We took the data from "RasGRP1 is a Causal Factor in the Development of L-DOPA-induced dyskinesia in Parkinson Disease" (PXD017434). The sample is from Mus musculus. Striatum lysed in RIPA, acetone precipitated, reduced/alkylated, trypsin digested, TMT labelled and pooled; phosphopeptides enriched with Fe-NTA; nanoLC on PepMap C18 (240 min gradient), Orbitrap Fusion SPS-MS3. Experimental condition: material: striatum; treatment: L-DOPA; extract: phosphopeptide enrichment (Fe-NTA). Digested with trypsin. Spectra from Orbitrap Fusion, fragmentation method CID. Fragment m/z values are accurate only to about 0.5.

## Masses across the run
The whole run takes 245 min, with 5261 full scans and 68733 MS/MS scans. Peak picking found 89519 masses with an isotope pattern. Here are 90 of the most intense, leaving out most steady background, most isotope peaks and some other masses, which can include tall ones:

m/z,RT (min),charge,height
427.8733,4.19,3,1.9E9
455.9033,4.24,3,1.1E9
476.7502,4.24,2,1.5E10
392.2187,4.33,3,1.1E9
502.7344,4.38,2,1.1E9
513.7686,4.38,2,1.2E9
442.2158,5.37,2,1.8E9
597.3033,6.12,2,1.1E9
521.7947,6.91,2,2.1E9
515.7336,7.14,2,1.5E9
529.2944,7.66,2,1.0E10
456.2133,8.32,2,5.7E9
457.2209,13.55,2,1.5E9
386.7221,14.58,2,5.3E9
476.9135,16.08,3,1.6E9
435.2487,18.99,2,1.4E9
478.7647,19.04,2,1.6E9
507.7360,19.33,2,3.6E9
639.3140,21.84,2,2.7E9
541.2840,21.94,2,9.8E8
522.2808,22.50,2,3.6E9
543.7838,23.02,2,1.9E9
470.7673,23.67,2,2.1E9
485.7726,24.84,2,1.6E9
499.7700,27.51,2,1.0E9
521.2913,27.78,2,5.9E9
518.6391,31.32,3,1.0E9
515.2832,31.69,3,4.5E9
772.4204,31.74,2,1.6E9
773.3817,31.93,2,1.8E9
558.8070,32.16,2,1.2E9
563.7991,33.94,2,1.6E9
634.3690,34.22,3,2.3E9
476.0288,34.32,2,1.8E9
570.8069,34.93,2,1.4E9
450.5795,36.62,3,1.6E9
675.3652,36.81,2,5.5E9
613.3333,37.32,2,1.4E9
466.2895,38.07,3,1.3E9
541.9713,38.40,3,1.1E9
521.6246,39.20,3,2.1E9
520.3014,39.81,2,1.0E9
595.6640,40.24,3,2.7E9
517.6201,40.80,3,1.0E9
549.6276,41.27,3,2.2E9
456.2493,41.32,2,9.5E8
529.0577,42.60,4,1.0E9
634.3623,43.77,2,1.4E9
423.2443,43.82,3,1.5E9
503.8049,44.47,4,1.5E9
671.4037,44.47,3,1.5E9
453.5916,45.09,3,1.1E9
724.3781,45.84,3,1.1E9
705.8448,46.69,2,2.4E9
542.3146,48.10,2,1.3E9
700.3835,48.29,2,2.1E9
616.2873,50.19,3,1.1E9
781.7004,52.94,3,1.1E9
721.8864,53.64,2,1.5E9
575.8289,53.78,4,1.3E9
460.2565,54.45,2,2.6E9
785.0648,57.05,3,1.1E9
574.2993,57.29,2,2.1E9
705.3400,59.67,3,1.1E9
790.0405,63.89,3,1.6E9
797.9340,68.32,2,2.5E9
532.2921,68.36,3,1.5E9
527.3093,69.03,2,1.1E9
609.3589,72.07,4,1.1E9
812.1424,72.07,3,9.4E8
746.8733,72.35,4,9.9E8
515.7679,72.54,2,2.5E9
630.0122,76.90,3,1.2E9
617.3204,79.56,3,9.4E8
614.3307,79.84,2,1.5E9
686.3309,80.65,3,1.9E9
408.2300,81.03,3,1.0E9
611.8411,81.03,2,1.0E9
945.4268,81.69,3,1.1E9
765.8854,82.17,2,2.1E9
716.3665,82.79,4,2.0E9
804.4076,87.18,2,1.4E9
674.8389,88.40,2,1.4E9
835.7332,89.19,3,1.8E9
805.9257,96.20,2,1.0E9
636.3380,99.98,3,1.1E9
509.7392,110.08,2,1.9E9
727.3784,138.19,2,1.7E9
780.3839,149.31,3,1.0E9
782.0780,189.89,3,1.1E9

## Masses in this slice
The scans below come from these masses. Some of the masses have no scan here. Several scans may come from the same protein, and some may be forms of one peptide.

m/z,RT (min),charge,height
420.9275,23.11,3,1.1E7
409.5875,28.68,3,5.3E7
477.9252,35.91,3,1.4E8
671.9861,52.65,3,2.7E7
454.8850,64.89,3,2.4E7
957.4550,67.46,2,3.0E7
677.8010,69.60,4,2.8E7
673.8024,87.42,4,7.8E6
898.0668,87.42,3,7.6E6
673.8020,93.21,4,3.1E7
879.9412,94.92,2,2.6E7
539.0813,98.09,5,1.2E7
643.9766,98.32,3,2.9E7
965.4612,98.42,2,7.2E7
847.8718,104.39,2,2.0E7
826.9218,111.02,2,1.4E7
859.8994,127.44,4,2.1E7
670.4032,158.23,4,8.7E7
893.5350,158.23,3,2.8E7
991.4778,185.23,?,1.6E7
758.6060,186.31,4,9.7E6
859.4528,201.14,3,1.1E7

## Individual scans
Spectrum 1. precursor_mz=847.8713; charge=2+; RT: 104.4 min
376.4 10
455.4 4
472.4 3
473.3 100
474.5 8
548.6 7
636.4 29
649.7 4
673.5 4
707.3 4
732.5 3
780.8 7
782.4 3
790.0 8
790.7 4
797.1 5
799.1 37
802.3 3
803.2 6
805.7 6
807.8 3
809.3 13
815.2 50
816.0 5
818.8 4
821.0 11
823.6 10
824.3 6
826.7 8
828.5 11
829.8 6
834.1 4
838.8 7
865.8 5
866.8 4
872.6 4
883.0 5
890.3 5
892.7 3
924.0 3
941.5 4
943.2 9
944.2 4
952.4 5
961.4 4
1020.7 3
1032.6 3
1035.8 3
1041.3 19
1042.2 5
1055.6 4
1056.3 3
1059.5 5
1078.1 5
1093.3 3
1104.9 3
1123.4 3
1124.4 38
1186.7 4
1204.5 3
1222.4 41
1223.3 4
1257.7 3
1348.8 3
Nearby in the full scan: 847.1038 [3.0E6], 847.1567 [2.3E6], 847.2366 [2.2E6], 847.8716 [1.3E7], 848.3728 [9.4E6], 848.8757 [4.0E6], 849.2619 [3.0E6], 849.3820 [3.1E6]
Sequence: [Acetyl]-S[Phospho]DLDSSSSSAYPK[TMT6plex], 99%
From: ATP-dependent 6-phosphofructokinase, platelet type (Pfkp, Q9WUA3)
Fragment annotation: 376.4 -> y1+ | 473.3 -> y2+ | 474.5 -> y2+ isotope | 636.4 -> y3+ | 707.3 -> y4+ | 799.1 -> precursor-H3PO4++ | 803.2 -> b8-H3PO4+ | 838.8 -> precursor-H2O++ | 890.3 -> b9-H3PO4+ | 961.4 -> b10-H3PO4+ | 1041.3 -> b10-H2O+ | 1042.2 -> b10-H2O+ isotope | 1055.6 -> y8+ | 1124.4 -> b11-H3PO4+ | 1204.5 -> b11-H2O+ | 1222.4 -> b11+ | 1223.3 -> b11+ isotope | 1257.7 -> y10+

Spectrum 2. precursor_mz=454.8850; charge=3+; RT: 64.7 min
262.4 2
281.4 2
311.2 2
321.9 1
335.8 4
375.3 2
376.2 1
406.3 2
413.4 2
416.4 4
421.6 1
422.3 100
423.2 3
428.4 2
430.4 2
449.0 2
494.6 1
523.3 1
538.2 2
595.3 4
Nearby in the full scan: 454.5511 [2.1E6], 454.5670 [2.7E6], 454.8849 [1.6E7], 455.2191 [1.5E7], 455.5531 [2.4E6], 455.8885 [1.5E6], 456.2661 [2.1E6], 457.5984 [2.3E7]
Sequence: [TMT6plex]-S[Phospho]HSFGYSIR, 75%; else [TMT6plex]-SHS[Phospho]FGYSIR, 25%
Too few site-determining ions to place the modification firmly.
From: Tpd52l1 protein (Tpd52l1, B2RUC1)
Fragment annotation for the leading candidate: 335.8 -> b4-H3PO4++ | 406.3 -> y7-H2O++ | 422.3 -> precursor-H3PO4+++ | 595.3 -> y5+

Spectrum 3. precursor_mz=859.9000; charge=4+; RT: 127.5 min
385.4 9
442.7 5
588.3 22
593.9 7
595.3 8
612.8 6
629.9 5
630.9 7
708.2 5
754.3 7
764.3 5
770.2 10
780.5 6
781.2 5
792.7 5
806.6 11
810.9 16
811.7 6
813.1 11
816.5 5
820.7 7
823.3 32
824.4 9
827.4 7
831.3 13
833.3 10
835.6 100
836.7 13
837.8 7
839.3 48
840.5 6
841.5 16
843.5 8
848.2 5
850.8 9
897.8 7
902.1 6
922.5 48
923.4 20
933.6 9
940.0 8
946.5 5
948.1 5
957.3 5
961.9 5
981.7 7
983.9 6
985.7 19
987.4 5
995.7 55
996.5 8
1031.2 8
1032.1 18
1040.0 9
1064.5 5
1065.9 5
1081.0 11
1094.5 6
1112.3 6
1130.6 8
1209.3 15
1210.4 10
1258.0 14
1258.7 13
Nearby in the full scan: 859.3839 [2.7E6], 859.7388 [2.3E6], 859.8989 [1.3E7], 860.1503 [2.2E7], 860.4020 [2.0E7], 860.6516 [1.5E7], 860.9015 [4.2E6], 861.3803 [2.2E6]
Sequence: no peptide assigned

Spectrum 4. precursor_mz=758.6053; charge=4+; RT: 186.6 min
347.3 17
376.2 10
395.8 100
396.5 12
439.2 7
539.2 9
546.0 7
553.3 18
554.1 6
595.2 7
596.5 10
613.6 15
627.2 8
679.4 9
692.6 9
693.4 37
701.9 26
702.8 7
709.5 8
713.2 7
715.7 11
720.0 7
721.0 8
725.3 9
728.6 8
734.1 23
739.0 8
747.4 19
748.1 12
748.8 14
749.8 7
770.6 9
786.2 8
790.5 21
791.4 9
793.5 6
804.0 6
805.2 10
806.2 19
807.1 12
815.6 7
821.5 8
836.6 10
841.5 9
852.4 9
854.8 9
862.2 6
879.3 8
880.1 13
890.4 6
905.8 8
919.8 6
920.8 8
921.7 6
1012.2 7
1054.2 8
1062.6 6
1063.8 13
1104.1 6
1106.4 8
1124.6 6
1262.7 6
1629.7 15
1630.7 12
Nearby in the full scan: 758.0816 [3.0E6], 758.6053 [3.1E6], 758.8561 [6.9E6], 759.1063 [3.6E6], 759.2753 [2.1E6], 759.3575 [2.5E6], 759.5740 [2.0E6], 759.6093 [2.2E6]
Sequence: [TMT6plex]-PNT[Phospho]APVTDSSSGGGGGGSNGTSTAGASNK[TMT6plex], 70%; else [TMT6plex]-Y[Phospho]AYFNGC[Carbamidomethyl]SSPTAPLSPMSPPGYK[TMT6plex] selected as M+1, 5%; else [TMT6plex]-PNTAPVT[Phospho]DSSSGGGGGGSNGTSTAGASNK[TMT6plex], 5%
From: Gametogenetin (Ggn, Q80WJ1), if the peptide is right
Fragment annotation for the leading candidate: 376.2 -> y1+ | 395.8 -> b5++ | 595.2 -> b4-H3PO4+ | 692.6 -> b5-H3PO4+ | 693.4 -> b4+ | 739.0 -> y15-H2O++ | 748.1 -> y15++ | 748.8 -> b15-H3PO4++ | 790.5 -> b5+ | 791.4 -> b5+ isotope | 805.2 -> y17++ | 806.2 -> b17-H3PO4++ | 854.8 -> b17++ | 920.8 -> y20++

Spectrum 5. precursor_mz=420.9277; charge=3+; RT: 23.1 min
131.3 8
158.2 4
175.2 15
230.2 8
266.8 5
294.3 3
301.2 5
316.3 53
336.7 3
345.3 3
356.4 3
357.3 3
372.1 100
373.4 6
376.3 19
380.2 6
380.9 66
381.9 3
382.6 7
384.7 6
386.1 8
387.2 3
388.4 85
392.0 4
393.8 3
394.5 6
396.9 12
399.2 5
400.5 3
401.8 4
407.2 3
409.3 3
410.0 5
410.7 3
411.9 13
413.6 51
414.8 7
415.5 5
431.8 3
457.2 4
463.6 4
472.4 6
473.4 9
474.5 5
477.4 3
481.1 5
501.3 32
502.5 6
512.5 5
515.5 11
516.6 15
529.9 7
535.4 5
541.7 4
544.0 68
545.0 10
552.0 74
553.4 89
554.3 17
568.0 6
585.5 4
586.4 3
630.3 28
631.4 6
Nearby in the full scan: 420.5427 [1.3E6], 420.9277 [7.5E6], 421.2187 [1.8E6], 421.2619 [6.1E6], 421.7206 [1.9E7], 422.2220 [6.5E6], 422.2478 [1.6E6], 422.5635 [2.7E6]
Sequence: [TMT6plex]-AAEEVK[TMT6plex]R, 85%
From: Acyl-CoA-binding protein (Dbi, P31786)
Fragment annotation: 175.2 -> y1+ | 301.2 -> b1+ | 372.1 -> b2+ | 380.9 -> y4++ | 473.4 -> a3+ | 501.3 -> b3+ | 502.5 -> b3+ isotope | 515.5 -> y2-NH3+ | 544.0 -> b6++ | 630.3 -> b4+

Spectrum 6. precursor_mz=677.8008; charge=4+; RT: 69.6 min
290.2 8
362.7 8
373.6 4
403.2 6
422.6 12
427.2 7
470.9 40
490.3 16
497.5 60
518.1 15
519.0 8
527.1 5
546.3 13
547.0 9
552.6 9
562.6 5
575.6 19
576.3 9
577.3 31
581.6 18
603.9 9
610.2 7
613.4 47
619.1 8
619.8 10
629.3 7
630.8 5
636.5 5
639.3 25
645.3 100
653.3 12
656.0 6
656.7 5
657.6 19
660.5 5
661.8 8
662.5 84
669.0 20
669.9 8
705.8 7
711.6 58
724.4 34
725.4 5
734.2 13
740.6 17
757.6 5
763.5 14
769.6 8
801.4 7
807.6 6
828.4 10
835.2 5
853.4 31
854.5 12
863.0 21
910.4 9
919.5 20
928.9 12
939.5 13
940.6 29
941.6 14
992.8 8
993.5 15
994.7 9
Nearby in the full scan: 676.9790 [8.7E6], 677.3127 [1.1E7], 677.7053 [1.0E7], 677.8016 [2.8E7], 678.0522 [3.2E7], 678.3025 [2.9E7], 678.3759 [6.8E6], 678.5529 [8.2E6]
Sequence: [TMT6plex]-AS[Phospho]PALGSGHHDGSGDSLEM[Oxidation]SSLDR, 40%; else [TMT6plex]-ASPALGS[Phospho]GHHDGSGDSLEM[Oxidation]SSLDR, 25%; else [TMT6plex]-ASPALGSGHHDGS[Phospho]GDSLEM[Oxidation]SSLDR, 15%; else [TMT6plex]-ASPALGSGHHDGSGDS[Phospho]LEM[Oxidation]SSLDR, 15%
Too few site-determining ions to place the modification firmly.
From: Mitochondrial import receptor subunit TOM70 (Tomm70, Q9CZW5)
Fragment annotation for the leading candidate: 290.2 -> y2+ | 362.7 -> y6++ | 403.2 -> y3+ | 490.3 -> y4+ | 577.3 -> y5+ | 636.5 -> b4+ | 662.5 -> b18+++ | 711.6 -> b19+++ | 724.4 -> y6+ | 725.4 -> y6+ isotope | 740.6 -> b20+++ | 828.4 -> b15++ | 853.4 -> y7+ | 854.5 -> y7+ isotope | 863.0 -> b16-H2O++ | 919.5 -> b17-H2O++

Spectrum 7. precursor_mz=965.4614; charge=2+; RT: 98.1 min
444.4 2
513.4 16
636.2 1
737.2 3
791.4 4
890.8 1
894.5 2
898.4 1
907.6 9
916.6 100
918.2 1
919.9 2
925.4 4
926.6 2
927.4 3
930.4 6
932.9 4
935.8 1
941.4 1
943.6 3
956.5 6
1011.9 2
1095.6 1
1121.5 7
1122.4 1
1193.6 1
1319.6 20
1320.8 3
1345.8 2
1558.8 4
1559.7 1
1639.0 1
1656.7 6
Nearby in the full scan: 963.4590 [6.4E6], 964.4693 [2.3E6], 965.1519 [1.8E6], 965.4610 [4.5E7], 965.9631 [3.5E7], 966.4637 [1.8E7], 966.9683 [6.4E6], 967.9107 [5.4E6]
Sequence: [TMT6plex]-TLS[Phospho]PTPSAEGYQDVR, 90%
From: Actin-binding LIM protein 1 (Ablim1, Q8K4G5)
Fragment annotation: 513.4 -> b3-H3PO4+ | 737.2 -> y6+ | 791.4 -> b5-H2O+ | 916.6 -> precursor-H3PO4++ | 956.5 -> precursor-H2O++ | 1095.6 -> b9-H3PO4+ | 1121.5 -> y10+ | 1122.4 -> y10+ isotope | 1193.6 -> b9+ | 1319.6 -> y12+ | 1558.8 -> b13-H3PO4+ | 1559.7 -> b13-H3PO4+ isotope | 1656.7 -> b13+

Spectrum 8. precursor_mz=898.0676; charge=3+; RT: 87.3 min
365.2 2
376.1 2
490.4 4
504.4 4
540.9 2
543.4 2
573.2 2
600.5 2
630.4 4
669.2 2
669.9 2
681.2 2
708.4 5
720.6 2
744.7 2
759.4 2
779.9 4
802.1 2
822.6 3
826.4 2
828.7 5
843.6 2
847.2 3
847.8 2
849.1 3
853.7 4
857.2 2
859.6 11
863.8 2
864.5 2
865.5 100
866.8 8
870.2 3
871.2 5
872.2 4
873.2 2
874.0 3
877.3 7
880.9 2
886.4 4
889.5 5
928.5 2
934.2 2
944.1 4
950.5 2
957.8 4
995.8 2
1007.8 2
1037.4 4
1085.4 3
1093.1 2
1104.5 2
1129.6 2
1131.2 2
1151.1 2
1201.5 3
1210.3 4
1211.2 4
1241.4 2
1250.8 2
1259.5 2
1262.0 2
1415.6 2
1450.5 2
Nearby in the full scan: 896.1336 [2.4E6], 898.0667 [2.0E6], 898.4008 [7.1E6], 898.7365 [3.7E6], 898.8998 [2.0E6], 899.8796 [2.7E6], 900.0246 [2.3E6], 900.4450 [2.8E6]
Sequence: [TMT6plex]-ASPALGSGHHDGS[Phospho]GDSLEMSSLDR, 85%; else [TMT6plex]-ASPALGSGHHDGSGDS[Phospho]LEMSSLDR, 10%
Too few site-determining ions to place the modification firmly.
From: Mitochondrial import receptor subunit TOM70 (Tomm70, Q9CZW5)
Fragment annotation for the leading candidate: 490.4 -> y4+ | 504.4 -> b9++ | 630.4 -> b11++ | 669.2 -> b5+ | 843.6 -> y15++ | 865.5 -> precursor-H3PO4+++ | 944.1 -> b18-H3PO4++ | 1037.4 -> y9+

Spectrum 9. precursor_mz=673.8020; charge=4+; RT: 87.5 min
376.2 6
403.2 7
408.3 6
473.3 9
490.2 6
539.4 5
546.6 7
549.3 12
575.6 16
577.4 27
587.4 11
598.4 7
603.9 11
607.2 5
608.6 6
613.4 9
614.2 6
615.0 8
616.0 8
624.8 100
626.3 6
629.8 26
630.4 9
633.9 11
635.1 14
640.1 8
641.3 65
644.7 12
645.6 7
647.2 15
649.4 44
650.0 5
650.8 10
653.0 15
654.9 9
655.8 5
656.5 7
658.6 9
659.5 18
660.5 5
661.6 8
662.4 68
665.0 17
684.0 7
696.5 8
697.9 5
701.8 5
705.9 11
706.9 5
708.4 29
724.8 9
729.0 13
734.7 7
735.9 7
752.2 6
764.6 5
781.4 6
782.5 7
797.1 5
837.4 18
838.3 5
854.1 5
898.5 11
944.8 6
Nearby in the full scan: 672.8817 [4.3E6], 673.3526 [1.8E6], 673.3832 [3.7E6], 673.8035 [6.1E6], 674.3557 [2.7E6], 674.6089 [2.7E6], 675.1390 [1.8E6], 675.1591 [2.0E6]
Sequence: [TMT6plex]-ASPALGSGHHDGSGDS[Phospho]LEMSSLDR, 40%; else [TMT6plex]-AS[Phospho]PALGSGHHDGSGDSLEMSSLDR, 25%; else [TMT6plex]-ASPALGSGHHDGS[Phospho]GDSLEMSSLDR, 15%; else [TMT6plex]-ASPALGS[Phospho]GHHDGSGDSLEMSSLDR, 10%
Too few site-determining ions to place the modification firmly.
From: Mitochondrial import receptor subunit TOM70 (Tomm70, Q9CZW5)
Fragment annotation for the leading candidate: 403.2 -> y3+ | 473.3 -> y4-NH3+ | 490.2 -> y4+ | 577.4 -> y5+ | 630.4 -> b11++ | 649.4 -> precursor-H3PO4++++ | 662.4 -> b18+++ | 708.4 -> y6+ | 837.4 -> y7+ | 838.3 -> y7+ isotope

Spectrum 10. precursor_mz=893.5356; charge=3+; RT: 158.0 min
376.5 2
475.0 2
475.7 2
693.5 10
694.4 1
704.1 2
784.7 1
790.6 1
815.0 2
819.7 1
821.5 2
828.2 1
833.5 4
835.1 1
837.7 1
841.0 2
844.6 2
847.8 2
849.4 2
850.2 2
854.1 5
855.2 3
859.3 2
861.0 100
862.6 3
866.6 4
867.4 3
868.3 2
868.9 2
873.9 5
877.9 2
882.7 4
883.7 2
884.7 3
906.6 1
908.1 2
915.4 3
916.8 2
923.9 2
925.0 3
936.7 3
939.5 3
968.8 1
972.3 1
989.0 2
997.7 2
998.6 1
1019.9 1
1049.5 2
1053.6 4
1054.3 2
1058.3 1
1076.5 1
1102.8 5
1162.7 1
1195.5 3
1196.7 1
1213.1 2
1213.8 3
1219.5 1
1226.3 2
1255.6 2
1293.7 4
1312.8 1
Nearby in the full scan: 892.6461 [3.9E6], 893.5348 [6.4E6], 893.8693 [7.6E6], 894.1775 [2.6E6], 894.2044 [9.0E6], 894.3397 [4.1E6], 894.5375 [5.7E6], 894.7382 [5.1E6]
Sequence: [TMT6plex]-K[TMT6plex]LS[Phospho]LPTDLK[TMT6plex]PDLDVK[TMT6plex], 98%
From: Syntaxin-binding protein 5 (Stxbp5, Q8K400)
Fragment annotation: 693.5 -> y8++ | 833.5 -> b9-H3PO4++ | 849.4 -> b3-H2O+ | 861.0 -> precursor-H3PO4+++ | 915.4 -> y6+ | 939.5 -> b11-H3PO4++ | 997.7 -> y14-H3PO4++ | 1053.6 -> b13-H3PO4++ | 1102.8 -> b13++ | 1293.7 -> b7+

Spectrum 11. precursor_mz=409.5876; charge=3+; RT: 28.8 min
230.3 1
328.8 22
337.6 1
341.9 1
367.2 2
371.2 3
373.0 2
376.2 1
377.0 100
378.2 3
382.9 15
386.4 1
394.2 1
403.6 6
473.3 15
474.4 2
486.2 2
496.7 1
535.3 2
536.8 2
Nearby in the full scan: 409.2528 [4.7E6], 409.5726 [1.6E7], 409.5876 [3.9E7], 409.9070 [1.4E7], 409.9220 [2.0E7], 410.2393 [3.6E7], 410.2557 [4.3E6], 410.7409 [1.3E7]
Sequence: no peptide assigned

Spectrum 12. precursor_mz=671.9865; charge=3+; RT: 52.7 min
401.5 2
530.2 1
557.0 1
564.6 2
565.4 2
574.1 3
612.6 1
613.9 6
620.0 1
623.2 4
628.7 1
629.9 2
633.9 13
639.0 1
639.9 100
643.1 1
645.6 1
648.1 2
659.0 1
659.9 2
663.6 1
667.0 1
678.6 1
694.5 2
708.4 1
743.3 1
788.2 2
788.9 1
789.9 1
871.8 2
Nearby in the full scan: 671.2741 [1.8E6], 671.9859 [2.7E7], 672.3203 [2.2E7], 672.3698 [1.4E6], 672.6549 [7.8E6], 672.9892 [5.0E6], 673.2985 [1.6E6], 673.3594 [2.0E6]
Sequence: [TMT6plex]-RS[Phospho]SGREEDEEELLR, 45%; else [TMT6plex]-RSS[Phospho]GREEDEEELLR, 45%
Too few site-determining ions to place the modification firmly.
From: Actin-binding LIM protein 1 (Ablim1, Q8K4G5)
Fragment annotation for the leading candidate: 623.2 -> b3-NH3+ | 871.8 -> b13-H3PO4++

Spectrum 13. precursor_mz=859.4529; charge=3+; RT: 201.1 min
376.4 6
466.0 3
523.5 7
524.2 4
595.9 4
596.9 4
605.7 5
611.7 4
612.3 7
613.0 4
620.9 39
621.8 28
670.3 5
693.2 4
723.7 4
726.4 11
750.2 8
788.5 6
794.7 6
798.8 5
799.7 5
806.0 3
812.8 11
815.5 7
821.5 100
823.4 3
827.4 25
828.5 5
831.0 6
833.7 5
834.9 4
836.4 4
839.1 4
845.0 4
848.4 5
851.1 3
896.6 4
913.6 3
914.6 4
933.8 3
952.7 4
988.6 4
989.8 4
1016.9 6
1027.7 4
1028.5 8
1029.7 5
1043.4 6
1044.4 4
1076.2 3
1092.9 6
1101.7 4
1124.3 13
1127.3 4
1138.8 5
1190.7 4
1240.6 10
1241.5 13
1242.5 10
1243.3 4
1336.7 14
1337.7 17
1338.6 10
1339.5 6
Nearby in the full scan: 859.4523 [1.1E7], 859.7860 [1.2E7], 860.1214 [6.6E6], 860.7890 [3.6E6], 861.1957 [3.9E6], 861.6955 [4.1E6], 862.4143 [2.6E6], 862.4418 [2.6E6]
Sequence: [TMT6plex]-LPAYLATS[Phospho]PIPTEDQFFK[TMT6plex], 65%; else [TMT6plex]-LPAYLAT[Phospho]SPIPTEDQFFK[TMT6plex], 15%; else [TMT6plex]-LPAY[Phospho]LATSPIPTEDQFFK[TMT6plex], 5%
Too few site-determining ions to place the modification firmly.
From: Phosphatidate phosphatase LPIN2 (Lpin2, Q99PI5)
Fragment annotation for the leading candidate: 376.4 -> y1+ | 523.5 -> y2+ | 620.9 -> y8++ | 670.3 -> y3+ | 913.6 -> y5+ | 1027.7 -> b16++ | 1240.6 -> y8+ | 1336.7 -> b10+

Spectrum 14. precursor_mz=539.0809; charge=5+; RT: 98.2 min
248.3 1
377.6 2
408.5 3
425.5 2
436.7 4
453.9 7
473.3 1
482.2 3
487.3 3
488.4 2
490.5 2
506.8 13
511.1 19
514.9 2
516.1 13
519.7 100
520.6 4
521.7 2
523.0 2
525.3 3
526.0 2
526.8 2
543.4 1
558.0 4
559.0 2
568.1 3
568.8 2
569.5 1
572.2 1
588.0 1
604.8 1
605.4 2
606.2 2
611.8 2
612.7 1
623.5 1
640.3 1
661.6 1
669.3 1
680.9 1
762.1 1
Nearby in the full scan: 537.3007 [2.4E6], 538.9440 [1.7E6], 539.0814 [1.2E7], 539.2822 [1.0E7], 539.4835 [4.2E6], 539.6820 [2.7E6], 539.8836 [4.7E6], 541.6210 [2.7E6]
Sequence: none found

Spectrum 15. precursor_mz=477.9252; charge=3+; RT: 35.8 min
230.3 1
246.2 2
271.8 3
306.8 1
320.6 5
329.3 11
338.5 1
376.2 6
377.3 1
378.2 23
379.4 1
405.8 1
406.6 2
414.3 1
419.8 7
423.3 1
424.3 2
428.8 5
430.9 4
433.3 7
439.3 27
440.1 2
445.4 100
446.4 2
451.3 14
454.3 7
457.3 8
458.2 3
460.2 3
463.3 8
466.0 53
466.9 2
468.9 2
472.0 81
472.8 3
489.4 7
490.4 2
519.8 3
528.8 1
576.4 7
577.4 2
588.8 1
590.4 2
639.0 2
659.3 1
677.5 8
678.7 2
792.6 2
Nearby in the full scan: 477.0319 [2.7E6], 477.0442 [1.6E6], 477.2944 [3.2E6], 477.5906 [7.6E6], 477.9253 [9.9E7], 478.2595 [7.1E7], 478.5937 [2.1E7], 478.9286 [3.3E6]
Sequence: [TMT6plex]-S[Phospho]RSDTSLK[TMT6plex], 60%; else [TMT6plex]-SRS[Phospho]DTSLK[TMT6plex], 40%
Too few site-determining ions to place the modification firmly.
From: Fatty acid synthase (Fasn, P19096)
Fragment annotation for the leading candidate: 271.8 -> b3-H3PO4++ | 329.3 -> b4-H3PO4++ | 376.2 -> y1+ | 377.3 -> y1+ isotope | 378.2 -> b4++ | 419.8 -> b5-H2O++ | 428.8 -> b5++ | 445.4 -> precursor-H3PO4+++ | 463.3 -> b6-H2O++ | 489.4 -> y2+ | 490.4 -> y2+ isotope | 519.8 -> b7-H2O++ | 576.4 -> y3+ | 577.4 -> y3+ isotope | 677.5 -> y4+ | 678.7 -> y4+ isotope

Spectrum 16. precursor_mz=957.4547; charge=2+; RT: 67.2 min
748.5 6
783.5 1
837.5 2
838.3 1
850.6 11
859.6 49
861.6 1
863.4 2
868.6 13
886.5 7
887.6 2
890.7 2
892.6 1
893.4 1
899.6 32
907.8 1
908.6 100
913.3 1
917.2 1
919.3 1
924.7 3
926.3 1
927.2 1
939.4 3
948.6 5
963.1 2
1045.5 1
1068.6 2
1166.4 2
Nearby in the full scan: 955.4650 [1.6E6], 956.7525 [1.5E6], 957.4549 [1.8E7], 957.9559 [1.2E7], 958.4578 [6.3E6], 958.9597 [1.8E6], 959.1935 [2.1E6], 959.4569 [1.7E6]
Sequence: [TMT6plex]-S[Phospho]SSVTS[Phospho]IDK[TMT6plex]ESR, 15%; else [TMT6plex]-SSS[Phospho]VTS[Phospho]IDK[TMT6plex]ESR, 15%; else [TMT6plex]-SS[Phospho]SVTS[Phospho]IDK[TMT6plex]ESR, 15%; else [TMT6plex]-SSSVT[Phospho]S[Phospho]IDK[TMT6plex]ESR, 10%
Too few site-determining ions to place the modification firmly.
From: Syntaxin-binding protein 5 (Stxbp5, Q8K400), if the peptide is right
Fragment annotation for the leading candidate: 748.5 -> y4+ | 908.6 -> precursor-H3PO4++ | 948.6 -> precursor-H2O++ | 1045.5 -> y7-H3PO4+ | 1068.6 -> b8-H3PO4+ | 1166.4 -> b8+

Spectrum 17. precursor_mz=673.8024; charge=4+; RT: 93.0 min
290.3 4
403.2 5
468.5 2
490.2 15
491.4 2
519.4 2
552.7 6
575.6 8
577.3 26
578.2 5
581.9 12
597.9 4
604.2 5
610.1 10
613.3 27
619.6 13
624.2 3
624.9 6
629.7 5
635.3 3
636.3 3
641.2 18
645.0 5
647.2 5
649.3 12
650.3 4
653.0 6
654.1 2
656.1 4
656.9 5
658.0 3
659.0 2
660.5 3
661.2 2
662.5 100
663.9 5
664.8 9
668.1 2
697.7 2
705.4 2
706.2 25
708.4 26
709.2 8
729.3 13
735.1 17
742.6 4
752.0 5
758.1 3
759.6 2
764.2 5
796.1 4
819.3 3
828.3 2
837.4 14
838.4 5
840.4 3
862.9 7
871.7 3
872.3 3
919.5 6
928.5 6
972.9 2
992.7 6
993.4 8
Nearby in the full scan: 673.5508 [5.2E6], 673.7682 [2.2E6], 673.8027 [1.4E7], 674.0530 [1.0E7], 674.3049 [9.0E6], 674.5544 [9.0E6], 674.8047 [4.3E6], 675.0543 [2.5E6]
Sequence: [TMT6plex]-AS[Phospho]PALGSGHHDGSGDSLEMSSLDR, 45%; else [TMT6plex]-ASPALGSGHHDGS[Phospho]GDSLEMSSLDR, 40%; else [TMT6plex]-ASPALGSGHHDGSGDS[Phospho]LEMSSLDR, 10%
Too few site-determining ions to place the modification firmly.
From: Mitochondrial import receptor subunit TOM70 (Tomm70, Q9CZW5)
Fragment annotation for the leading candidate: 290.3 -> y2+ | 403.2 -> y3+ | 490.2 -> y4+ | 491.4 -> y4+ isotope | 577.3 -> y5+ | 578.2 -> y5+ isotope | 581.9 -> y16+++ or b16+++ | 619.6 -> b17+++ | 662.5 -> b18+++ | 706.2 -> b19+++ | 708.4 -> y6+ | 709.2 -> y6+ isotope | 735.1 -> y14++ or b20+++ | 837.4 -> y7+ | 838.4 -> y7+ isotope | 928.5 -> b17++

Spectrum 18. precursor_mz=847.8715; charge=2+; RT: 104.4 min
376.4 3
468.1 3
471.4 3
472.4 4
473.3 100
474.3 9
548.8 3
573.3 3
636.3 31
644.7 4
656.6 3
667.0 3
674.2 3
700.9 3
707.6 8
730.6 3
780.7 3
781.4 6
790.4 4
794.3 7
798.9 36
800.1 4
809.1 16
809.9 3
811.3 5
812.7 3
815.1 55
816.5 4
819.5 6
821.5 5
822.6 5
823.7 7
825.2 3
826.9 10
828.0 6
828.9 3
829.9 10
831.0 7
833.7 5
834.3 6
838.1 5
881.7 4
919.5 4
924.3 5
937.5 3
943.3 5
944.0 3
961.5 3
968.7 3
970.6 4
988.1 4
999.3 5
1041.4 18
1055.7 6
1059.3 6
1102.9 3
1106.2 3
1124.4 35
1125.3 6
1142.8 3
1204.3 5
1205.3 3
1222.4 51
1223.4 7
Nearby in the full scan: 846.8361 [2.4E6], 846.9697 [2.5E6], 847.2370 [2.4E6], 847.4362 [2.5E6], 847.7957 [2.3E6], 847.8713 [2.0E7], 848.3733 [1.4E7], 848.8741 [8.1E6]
The same precursor as scan 1 and at about the same time. Recurring here: scan 1's b11+, y2+ and y3+.
Sequence: [Acetyl]-S[Phospho]DLDSSSSSAYPK[TMT6plex], 99%
From: ATP-dependent 6-phosphofructokinase, platelet type (Pfkp, Q9WUA3)
Fragment annotation: 473.3 -> y2+ | 474.3 -> y2+ isotope | 636.3 -> y3+ | 798.9 -> precursor-H3PO4++ | 961.5 -> b10-H3PO4+ | 1041.4 -> b10-H2O+ | 1059.3 -> b10+ | 1124.4 -> b11-H3PO4+ | 1125.3 -> b11-H3PO4+ isotope | 1204.3 -> b11-H2O+ | 1205.3 -> b11-H2O+ isotope | 1222.4 -> b11+ | 1223.4 -> b11+ isotope

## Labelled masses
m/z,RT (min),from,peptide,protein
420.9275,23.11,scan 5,[TMT6plex]-AAEEVK[TMT6plex]R,Dbi
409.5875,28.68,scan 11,unknown,-
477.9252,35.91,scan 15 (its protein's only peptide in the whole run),[TMT6plex]-S[Phospho]RSDTSLK[TMT6plex] (site uncertain),Fasn (rests on one peptide)
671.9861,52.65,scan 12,[TMT6plex]-RS[Phospho]SGREEDEEELLR (site uncertain),Ablim1
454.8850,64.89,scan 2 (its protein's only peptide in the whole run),[TMT6plex]-S[Phospho]HSFGYSIR (site uncertain),Tpd52l1 (rests on one peptide)
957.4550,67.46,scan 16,[TMT6plex]-S[Phospho]SSVTS[Phospho]IDK[TMT6plex]ESR (only a guess),"Stxbp5, if the peptide is right"
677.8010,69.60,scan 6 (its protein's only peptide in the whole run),[TMT6plex]-AS[Phospho]PALGSGHHDGSGDSLEM[Oxidation]SSLDR (site uncertain),Tomm70 (rests on one peptide)
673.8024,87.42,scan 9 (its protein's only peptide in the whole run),[TMT6plex]-ASPALGSGHHDGSGDS[Phospho]LEMSSLDR (site uncertain),Tomm70 (rests on one peptide)
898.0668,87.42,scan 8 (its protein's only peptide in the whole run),[TMT6plex]-ASPALGSGHHDGS[Phospho]GDSLEMSSLDR (site uncertain),Tomm70 (rests on one peptide)
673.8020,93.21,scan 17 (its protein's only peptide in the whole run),[TMT6plex]-AS[Phospho]PALGSGHHDGSGDSLEMSSLDR (site uncertain),Tomm70 (rests on one peptide)
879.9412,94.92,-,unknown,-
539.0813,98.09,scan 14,unknown,-
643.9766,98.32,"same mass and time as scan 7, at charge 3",[TMT6plex]-TLS[Phospho]PTPSAEGYQDVR,Ablim1
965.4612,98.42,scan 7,[TMT6plex]-TLS[Phospho]PTPSAEGYQDVR,Ablim1
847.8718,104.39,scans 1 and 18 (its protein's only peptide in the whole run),[Acetyl]-S[Phospho]DLDSSSSSAYPK[TMT6plex],Pfkp (rests on one peptide)
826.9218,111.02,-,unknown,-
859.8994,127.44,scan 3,unknown,-
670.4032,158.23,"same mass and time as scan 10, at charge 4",[TMT6plex]-K[TMT6plex]LS[Phospho]LPTDLK[TMT6plex]PDLDVK[TMT6plex],Stxbp5
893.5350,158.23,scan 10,[TMT6plex]-K[TMT6plex]LS[Phospho]LPTDLK[TMT6plex]PDLDVK[TMT6plex],Stxbp5
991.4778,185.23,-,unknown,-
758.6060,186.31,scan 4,[TMT6plex]-PNT[Phospho]APVTDSSSGGGGGGSNGTSTAGASNK[TMT6plex] (uncertain),"Ggn, if the peptide is right"
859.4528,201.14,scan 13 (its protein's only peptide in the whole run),[TMT6plex]-LPAYLATS[Phospho]PIPTEDQFFK[TMT6plex] (site uncertain),Lpin2 (rests on one peptide)

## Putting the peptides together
- Scans 7 and 12: 2 peptides of Actin-binding LIM protein 1 (Ablim1, Q8K4G5). These scans cover residues 473-487 and 669-682 of its 861 residues.